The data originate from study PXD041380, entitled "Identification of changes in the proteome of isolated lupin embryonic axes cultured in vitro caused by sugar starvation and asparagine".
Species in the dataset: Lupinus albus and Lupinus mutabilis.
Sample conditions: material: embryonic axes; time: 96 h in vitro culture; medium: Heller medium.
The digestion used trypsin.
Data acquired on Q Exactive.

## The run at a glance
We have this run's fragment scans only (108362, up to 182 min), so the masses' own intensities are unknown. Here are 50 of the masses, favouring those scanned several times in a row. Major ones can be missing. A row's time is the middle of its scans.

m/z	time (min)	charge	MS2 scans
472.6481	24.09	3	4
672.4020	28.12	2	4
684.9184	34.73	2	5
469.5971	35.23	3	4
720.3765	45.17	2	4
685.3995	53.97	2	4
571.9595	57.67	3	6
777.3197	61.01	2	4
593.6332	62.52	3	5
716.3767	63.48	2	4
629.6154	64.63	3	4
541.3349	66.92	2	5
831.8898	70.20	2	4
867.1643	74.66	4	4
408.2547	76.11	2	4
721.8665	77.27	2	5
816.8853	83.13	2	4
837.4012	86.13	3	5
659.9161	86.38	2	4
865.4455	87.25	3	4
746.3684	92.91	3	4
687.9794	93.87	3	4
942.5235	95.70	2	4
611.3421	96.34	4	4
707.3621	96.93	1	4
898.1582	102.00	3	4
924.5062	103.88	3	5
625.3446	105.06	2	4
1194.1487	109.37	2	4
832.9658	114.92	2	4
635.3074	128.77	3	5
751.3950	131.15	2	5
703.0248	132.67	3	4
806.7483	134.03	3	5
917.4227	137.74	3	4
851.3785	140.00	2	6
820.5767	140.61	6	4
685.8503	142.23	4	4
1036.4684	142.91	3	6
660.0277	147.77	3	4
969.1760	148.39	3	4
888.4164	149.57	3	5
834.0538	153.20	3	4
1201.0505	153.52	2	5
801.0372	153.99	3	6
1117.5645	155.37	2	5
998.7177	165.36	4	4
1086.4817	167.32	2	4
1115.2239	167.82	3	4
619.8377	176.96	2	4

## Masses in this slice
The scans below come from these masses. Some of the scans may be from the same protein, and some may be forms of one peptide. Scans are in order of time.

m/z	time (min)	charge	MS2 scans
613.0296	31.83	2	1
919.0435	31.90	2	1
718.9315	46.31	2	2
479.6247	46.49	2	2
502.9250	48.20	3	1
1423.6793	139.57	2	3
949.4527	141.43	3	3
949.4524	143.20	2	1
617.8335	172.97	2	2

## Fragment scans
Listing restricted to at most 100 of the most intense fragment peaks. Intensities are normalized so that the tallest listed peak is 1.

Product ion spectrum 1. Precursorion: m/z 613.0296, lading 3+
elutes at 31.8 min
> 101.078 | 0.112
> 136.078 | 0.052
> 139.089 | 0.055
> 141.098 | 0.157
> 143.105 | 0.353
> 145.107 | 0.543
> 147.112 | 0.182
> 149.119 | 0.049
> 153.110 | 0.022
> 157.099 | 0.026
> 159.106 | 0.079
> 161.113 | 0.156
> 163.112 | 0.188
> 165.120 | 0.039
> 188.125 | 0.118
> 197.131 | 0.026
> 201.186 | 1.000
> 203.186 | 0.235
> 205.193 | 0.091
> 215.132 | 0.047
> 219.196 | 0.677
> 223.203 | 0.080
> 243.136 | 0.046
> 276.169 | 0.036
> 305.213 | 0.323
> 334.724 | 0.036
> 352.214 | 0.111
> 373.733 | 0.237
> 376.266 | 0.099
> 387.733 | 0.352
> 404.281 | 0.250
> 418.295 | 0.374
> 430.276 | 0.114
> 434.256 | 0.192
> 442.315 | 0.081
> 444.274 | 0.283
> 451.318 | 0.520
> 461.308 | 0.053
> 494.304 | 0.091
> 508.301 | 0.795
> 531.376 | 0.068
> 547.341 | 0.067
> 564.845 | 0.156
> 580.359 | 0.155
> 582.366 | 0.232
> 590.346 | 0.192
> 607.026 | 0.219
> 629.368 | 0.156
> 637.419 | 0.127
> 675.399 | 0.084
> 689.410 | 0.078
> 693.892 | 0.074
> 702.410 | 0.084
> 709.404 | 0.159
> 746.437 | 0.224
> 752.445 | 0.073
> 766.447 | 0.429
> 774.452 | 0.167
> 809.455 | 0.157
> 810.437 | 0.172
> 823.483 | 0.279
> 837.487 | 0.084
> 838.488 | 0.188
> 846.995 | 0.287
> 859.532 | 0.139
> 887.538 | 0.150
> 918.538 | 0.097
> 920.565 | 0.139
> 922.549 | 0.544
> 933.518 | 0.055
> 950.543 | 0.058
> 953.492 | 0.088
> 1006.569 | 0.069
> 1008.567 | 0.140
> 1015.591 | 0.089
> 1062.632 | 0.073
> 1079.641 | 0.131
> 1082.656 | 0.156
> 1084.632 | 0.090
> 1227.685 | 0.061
Matched peaks:
y1 +K(itraq8)	451.318
y2 +E	580.359
y3 +E	709.404
y5 +QL	950.543
b1 +(itraq8)-R	461.308
b3^2 +QN	352.214
b4 +A	774.452
b4^2	387.733
b5 +I	887.538
b5^2	444.274
b6 +Q	1015.591
b6^2	508.301
b7^2 +L	564.845
b8^2 +E	629.368
b9^2 +E	693.892
y5-NH3	933.518
p-H2O^3	607.026
tag ion	305.213
Proposed sequence: (itraq8)-RQNAIQLEEK(itraq8)
Match probability: 0.99
Source protein: Clathrin light chain (Lalb_Chr18g0059731, A0A6A4P5Q9, Lupinus albus)

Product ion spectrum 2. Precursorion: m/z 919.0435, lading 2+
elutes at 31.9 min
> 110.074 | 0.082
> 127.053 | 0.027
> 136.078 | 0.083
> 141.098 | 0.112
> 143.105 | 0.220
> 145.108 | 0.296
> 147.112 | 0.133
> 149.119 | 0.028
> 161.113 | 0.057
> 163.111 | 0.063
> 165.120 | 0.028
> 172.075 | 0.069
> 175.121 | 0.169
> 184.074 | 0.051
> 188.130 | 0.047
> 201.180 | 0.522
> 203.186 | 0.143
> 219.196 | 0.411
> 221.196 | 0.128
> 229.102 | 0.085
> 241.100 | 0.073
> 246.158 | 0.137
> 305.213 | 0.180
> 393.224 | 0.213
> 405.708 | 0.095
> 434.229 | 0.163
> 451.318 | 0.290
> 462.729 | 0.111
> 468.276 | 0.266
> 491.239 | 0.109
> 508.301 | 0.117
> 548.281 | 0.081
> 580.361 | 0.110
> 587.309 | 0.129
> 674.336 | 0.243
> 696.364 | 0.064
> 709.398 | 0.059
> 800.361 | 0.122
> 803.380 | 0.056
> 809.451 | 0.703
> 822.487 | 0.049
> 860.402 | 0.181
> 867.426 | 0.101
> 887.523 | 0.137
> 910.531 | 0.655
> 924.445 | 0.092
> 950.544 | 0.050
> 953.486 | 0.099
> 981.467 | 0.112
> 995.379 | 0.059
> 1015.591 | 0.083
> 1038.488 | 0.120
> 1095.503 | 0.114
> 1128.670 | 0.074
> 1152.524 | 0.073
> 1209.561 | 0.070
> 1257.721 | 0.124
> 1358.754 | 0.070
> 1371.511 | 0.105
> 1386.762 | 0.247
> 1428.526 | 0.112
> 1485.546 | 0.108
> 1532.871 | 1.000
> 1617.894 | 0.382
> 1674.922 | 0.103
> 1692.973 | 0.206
Same neutral mass as scan 1, in a different charge state and at about the same time. The peaks in common include scan 1's b6, b6^2, y1, y2, y3 and y5.
Matched peaks:
y1 +K(itraq8)	451.318
y2 +E	580.361
y3 +E	709.398
y4 +L	822.487
y5 +Q	950.544
b6	1015.591
b6^2	508.301
b7 +L	1128.670
b8 +E	1257.721
b9 +E	1386.762
y9-H2O	1358.754
p-NH3^2	910.531
tag ion	305.213
Proposed sequence: (itraq8)-RQNAIQLEEK(itraq8)
Match probability: 0.99
Source protein: Clathrin light chain (Lalb_Chr18g0059731, A0A6A4P5Q9, Lupinus albus)

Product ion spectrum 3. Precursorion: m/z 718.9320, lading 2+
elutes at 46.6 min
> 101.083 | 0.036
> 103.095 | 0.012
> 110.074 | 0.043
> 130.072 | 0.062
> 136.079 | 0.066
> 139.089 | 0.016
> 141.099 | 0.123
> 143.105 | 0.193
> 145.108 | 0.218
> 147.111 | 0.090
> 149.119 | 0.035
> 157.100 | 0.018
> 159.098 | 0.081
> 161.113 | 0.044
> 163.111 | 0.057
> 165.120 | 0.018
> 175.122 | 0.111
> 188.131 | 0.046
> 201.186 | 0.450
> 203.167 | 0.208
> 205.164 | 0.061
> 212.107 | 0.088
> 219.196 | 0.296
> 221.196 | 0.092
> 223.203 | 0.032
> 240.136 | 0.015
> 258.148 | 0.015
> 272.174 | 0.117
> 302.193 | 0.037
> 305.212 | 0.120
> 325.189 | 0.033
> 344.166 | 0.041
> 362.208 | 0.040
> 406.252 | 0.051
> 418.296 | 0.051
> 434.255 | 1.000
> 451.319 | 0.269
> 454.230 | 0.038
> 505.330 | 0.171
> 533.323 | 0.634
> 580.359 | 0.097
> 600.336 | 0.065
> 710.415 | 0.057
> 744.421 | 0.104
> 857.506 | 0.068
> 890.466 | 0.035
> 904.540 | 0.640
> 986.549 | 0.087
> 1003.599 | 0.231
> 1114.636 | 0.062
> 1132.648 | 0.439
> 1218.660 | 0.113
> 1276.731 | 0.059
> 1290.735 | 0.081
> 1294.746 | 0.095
Matched peaks:
y1 +K(itraq8)	451.319
y2 +E	580.359
y5 +PNI	904.540
y6 +V	1003.599
b1 +(itraq8)-E	434.255
b2 +V	533.323
b4 +PN	744.421
b5 +I	857.506
b6 +E	986.549
a2	505.330
p-NH3^2	710.415
internal PNI	325.189
internal PNIE	454.230
tag ion	305.212
Proposed sequence: (itraq8)-EVPNIEK(itraq8)
Match probability: 0.90
Source protein: Clathrin light chain (Lalb_Chr18g0059731, A0A6A4P5Q9, Lupinus albus)

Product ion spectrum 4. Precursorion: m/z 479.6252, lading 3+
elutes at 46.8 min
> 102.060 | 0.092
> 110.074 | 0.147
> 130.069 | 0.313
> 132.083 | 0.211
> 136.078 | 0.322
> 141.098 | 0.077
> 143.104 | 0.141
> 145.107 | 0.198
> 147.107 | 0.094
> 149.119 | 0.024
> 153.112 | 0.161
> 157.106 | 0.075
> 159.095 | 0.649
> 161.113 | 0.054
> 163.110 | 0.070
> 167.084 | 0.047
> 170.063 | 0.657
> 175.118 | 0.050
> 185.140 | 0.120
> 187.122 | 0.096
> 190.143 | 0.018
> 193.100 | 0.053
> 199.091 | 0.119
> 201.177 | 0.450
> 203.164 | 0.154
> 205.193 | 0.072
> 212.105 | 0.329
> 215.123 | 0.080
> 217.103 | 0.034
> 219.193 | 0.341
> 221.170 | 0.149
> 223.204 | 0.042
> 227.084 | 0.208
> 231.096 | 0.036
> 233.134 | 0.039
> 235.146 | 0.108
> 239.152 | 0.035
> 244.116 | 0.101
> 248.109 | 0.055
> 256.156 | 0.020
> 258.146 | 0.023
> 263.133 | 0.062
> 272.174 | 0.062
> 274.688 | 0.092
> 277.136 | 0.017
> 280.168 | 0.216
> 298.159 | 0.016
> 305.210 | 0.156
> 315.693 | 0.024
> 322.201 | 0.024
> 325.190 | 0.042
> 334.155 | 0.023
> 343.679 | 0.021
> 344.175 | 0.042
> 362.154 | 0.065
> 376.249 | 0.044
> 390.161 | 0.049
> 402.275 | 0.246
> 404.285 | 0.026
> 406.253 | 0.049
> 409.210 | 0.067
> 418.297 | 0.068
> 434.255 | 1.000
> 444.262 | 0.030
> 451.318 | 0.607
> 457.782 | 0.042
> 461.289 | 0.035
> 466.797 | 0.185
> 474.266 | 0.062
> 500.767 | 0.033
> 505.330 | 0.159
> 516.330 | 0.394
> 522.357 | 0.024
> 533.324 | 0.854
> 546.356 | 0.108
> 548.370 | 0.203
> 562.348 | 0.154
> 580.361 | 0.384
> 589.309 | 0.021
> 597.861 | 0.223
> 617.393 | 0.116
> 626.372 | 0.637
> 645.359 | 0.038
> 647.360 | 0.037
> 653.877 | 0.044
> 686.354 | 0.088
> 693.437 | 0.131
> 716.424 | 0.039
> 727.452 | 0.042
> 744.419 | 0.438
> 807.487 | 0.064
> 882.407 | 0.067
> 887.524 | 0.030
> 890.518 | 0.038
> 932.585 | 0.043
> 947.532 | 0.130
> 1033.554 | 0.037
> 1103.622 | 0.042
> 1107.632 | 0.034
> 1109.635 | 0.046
The same neutral mass as scan 3, at another charge and at about the same time. Shared peaks include that scan's b1, b2, b4, y1 and y2.
Matched peaks:
y1 +K(itraq8)	451.318
y2 +E	580.361
y4 +NI	807.487
b1 +(itraq8)-E	434.255
b2 +V	533.324
b4 +PN	744.419
y2-H2O	562.348
y5-NH3^2	444.262
a2	505.330
a4	716.424
internal PNI	325.190
tag ion	305.210
Proposed sequence: (itraq8)-EVPNIEK(itraq8)
Match probability: 0.99
Source protein: Clathrin light chain (Lalb_Chr18g0059731, A0A6A4P5Q9, Lupinus albus)

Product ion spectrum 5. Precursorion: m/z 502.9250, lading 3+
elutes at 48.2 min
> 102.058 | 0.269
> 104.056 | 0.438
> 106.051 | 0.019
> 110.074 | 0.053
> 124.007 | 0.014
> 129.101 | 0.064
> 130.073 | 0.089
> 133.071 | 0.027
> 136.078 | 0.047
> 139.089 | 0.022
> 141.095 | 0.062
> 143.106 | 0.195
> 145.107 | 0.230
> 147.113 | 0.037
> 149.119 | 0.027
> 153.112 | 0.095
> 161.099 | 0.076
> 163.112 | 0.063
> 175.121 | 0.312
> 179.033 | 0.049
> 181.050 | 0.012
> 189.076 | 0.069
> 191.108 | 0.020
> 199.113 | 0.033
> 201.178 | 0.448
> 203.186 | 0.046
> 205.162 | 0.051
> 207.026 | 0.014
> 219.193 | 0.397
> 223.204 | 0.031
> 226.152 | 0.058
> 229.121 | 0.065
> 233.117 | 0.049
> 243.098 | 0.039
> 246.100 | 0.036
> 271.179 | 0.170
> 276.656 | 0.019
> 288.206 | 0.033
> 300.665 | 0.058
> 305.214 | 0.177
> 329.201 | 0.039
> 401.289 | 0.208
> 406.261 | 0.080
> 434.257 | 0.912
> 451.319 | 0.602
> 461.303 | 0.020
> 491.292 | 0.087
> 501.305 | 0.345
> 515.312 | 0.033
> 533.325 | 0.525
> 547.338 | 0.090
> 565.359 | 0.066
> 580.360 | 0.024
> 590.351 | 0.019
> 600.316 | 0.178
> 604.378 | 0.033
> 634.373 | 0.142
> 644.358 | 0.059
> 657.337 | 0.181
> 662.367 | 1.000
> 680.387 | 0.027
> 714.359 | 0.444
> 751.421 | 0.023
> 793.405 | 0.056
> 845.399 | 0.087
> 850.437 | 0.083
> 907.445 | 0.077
Matched peaks:
y1 +K(itraq8)	451.319
y2 +C(mmts)	600.316
y2^2	300.665
y3 +G	657.337
y4 +G	714.359
y5 +M	845.399
b1 +(itraq8)-E	434.257
b2 +V	533.325
b3 +E	662.367
b4 +M	793.405
b5 +G	850.437
b6 +G	907.445
b2-H2O	515.312
b3-H2O	644.358
a1	406.261
a3	634.373
internal GC(mmts)	207.026
internal VE	229.121
tag ion	305.214
Proposed sequence: (itraq8)-EVEMGGC(mmts)K(itraq8)
Match probability: 0.99
Source protein: ATP citrate synthase (Lalb_Chr20g0108311, A0A6A4NEL8, Lupinus albus)

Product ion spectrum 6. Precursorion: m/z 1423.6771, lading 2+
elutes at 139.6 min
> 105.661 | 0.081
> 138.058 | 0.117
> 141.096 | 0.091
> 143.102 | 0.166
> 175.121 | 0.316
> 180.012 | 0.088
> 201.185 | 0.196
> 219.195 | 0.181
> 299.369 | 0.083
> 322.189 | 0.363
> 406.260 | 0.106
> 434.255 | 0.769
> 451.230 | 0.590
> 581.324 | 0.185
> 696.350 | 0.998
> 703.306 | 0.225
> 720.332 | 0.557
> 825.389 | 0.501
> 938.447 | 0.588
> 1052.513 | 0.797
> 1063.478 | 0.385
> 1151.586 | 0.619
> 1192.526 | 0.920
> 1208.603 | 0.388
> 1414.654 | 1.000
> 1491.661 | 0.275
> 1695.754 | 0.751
Matched peaks:
y1 +R	175.121
y2 +F	322.189
y3 +E	451.230
y6 +PGD	720.332
y10	1063.478
y11 +E	1192.526
y14 +ALD	1491.661
y16 +GF	1695.754
b1 +(itraq8)-E	434.255
b2 +F	581.324
b3 +D	696.350
b4 +E	825.389
b6 +LN	1052.513
b7 +V	1151.586
b8 +G	1208.603
y6-NH3	703.306
a1	406.260
p-H2O^2	1414.654
Proposed sequence: (itraq8)-EFDELNVGFALDEGQASPGDEFR
Match probability: 0.99
Source protein: N-acyl-aliphatic-L-amino acid amidohydrolase (Lalb_Chr10g0101881, A0A6A4PX05, Lupinus albus)

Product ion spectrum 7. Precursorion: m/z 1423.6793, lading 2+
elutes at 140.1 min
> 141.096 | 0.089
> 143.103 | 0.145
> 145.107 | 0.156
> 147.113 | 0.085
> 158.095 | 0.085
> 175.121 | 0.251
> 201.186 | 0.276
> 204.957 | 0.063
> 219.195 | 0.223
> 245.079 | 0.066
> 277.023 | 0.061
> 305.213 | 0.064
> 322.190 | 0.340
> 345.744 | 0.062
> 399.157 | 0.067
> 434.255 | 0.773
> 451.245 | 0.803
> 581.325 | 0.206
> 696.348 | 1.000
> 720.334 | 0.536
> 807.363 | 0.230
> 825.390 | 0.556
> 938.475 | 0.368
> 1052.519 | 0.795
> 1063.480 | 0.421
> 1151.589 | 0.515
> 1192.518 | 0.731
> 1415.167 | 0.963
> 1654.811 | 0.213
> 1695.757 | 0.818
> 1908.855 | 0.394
The same precursor as scan 6. Recurring here: that scan's b6, b7, y1, y2, y6, y10, y11 and y16.
Matched peaks:
y1 +R	175.121
y2 +F	322.190
y6	720.334
y7 +S	807.363
y10 +GQA	1063.480
y11 +E	1192.518
y16	1695.757
y18 +NV	1908.855
b1 +(itraq8)-E	434.255
b2 +F	581.325
b3 +D	696.348
b4 +E	825.390
b5 +L	938.475
b6 +N	1052.519
b7 +V	1151.589
b12	1654.811
y1-NH3	158.095
p-NH3^2	1415.167
internal DE	245.079
tag ion	305.213
Proposed sequence: (itraq8)-EFDELNVGFALDEGQASPGDEFR
Match probability: 0.99
Source protein: N-acyl-aliphatic-L-amino acid amidohydrolase (Lalb_Chr10g0101881, A0A6A4PX05, Lupinus albus)

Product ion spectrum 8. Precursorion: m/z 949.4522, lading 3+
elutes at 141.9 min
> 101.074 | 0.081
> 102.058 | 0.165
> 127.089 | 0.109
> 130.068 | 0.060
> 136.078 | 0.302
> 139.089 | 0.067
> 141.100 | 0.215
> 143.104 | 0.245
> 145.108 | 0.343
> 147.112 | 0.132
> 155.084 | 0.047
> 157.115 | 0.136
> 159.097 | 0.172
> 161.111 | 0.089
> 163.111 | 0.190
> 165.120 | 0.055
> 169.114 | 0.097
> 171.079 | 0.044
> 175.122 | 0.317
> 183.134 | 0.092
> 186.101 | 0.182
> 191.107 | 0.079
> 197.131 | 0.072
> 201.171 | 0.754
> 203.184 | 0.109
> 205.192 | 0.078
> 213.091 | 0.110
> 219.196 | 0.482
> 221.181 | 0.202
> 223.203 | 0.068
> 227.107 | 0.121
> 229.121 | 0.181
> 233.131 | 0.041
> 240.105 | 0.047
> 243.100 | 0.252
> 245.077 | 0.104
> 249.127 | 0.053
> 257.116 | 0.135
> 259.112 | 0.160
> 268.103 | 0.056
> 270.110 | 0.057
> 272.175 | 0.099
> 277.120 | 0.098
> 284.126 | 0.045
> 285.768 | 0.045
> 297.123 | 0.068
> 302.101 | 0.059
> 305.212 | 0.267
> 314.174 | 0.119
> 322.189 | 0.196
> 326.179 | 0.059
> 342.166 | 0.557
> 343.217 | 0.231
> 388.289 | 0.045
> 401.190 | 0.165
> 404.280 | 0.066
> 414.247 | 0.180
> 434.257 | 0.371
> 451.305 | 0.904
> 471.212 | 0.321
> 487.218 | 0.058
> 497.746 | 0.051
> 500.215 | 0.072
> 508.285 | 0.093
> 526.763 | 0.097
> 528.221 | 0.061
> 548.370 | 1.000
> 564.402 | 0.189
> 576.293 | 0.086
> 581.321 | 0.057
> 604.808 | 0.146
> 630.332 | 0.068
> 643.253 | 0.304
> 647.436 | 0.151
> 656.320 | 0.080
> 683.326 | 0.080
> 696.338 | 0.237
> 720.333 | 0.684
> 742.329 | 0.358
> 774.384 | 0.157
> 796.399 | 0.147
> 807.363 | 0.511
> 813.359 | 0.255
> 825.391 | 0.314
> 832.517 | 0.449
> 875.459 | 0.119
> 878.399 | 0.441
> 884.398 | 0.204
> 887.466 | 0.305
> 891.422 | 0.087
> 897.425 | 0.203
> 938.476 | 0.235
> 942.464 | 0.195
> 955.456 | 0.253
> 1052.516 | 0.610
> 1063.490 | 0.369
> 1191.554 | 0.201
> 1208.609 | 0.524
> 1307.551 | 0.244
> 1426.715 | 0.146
The same neutral mass as scan 6, in a different charge state, but 2 min later. The peaks in common include scan 6's b3, b4, b6, b8, y1, y2, y6 and y10.
Matched peaks:
y1 +R	175.122
y2 +F	322.189
y6	720.333
y7 +S	807.363
y8 +A	878.399
y10 +GQ	1063.490
y12 +DE	1307.551
b1 +(itraq8)-E	434.257
b2 +F	581.321
b3 +D	696.338
b4 +E	825.391
b5 +L	938.476
b6 +N	1052.516
b8 +VG	1208.609
b10 +FA	1426.715
internal PGD	270.110
internal DEG	302.101
tag ion	305.212
Proposed sequence: (itraq8)-EFDELNVGFALDEGQASPGDEFR
Match probability: 0.99
Source protein: N-acyl-aliphatic-L-amino acid amidohydrolase (Lalb_Chr10g0101881, A0A6A4PX05, Lupinus albus)

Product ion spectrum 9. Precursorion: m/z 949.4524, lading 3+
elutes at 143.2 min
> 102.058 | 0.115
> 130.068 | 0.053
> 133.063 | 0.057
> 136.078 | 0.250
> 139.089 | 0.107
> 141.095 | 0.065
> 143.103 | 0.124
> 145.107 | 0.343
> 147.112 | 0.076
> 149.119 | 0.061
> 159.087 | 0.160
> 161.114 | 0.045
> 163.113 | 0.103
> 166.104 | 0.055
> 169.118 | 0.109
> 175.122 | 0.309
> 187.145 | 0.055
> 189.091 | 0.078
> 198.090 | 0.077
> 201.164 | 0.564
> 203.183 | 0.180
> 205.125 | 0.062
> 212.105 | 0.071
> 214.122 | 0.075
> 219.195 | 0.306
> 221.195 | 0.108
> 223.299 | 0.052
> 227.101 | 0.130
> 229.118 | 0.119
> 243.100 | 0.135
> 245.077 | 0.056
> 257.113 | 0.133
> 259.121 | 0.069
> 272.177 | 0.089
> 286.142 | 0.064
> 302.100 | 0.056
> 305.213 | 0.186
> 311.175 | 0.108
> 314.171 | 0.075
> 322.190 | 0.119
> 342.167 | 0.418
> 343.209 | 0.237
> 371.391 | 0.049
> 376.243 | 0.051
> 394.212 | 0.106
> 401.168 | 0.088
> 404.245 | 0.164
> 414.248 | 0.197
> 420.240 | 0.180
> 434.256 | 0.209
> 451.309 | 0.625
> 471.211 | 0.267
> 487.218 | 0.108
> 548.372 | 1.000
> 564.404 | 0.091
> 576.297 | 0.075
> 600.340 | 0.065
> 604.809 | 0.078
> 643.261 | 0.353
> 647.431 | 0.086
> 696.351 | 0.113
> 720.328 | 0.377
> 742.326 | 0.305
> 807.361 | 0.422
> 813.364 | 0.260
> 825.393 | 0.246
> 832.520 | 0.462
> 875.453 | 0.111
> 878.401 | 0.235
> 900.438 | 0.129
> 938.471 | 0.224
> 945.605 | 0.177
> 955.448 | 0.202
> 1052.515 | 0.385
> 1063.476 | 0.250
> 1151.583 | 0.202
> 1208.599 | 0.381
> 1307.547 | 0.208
The same precursor as scan 8. Recurring here: that scan's b8, y1, y2, y6, y7, y8, y10 and y12.
Matched peaks:
y1 +R	175.122
y2 +F	322.190
y6	720.328
y7 +S	807.361
y8 +A	878.401
y10 +GQ	1063.476
y12 +DE	1307.547
b1 +(itraq8)-E	434.256
b3 +FD	696.351
b4 +E	825.393
b5 +L	938.471
b6 +N	1052.515
b7 +V	1151.583
b8 +G	1208.599
internal DEG	302.100
tag ion	305.213
Proposed sequence: (itraq8)-EFDELNVGFALDEGQASPGDEFR
Match probability: 0.99
Source protein: N-acyl-aliphatic-L-amino acid amidohydrolase (Lalb_Chr10g0101881, A0A6A4PX05, Lupinus albus)

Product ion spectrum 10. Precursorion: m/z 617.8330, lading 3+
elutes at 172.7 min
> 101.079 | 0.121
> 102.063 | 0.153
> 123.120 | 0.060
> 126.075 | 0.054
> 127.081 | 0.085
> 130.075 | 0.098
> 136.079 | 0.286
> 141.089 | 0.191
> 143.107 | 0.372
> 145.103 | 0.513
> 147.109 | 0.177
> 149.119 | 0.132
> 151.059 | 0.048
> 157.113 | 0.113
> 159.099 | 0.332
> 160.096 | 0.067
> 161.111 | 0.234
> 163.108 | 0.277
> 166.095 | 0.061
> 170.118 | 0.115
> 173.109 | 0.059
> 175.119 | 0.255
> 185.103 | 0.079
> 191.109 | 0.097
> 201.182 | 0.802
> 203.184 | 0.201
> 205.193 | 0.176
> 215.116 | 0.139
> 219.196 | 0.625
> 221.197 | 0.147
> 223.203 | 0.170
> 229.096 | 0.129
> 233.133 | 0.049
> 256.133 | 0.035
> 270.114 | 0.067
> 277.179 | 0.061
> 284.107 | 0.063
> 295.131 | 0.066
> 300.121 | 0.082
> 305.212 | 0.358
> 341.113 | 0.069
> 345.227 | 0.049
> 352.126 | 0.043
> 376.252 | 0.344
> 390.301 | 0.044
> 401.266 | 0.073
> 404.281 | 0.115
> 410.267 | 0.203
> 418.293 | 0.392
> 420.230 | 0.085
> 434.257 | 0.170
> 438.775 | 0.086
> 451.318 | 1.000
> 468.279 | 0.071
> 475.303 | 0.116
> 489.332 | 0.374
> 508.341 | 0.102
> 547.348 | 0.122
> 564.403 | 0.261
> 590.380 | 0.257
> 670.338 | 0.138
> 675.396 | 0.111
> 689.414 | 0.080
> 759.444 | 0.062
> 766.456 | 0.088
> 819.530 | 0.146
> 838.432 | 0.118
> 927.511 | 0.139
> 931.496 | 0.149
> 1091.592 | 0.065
Matched peaks: no ion series assigned
Proposed sequence: unidentified

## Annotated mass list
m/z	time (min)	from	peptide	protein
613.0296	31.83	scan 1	(itraq8)-RQNAIQLEEK(itraq8)	Clathrin light chain (A0A6A4P5Q9)
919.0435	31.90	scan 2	(itraq8)-RQNAIQLEEK(itraq8)	Clathrin light chain (A0A6A4P5Q9)
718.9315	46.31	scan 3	(itraq8)-EVPNIEK(itraq8)	Clathrin light chain (A0A6A4P5Q9)
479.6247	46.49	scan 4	(itraq8)-EVPNIEK(itraq8)	Clathrin light chain (A0A6A4P5Q9)
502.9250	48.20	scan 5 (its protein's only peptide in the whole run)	(itraq8)-EVEMGGC(mmts)K(itraq8)	ATP citrate synthase (A0A6A4NEL8) (rests on one peptide)
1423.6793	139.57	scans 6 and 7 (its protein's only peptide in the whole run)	(itraq8)-EFDELNVGFALDEGQASPGDEFR	N-acyl-aliphatic-L-amino acid amidohydrolase (A0A6A4PX05) (rests on one peptide)
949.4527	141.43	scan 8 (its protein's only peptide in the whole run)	(itraq8)-EFDELNVGFALDEGQASPGDEFR	N-acyl-aliphatic-L-amino acid amidohydrolase (A0A6A4PX05) (rests on one peptide)
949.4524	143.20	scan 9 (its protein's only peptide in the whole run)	(itraq8)-EFDELNVGFALDEGQASPGDEFR	N-acyl-aliphatic-L-amino acid amidohydrolase (A0A6A4PX05) (rests on one peptide)
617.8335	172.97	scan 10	no label	-

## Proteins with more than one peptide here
- Scans 1, 2, 3 and 4: 2 peptides of Clathrin light chain (Lalb_Chr18g0059731, A0A6A4P5Q9, Lupinus albus). These scans cover residues 125-134 and 204-210 of its 308 residues.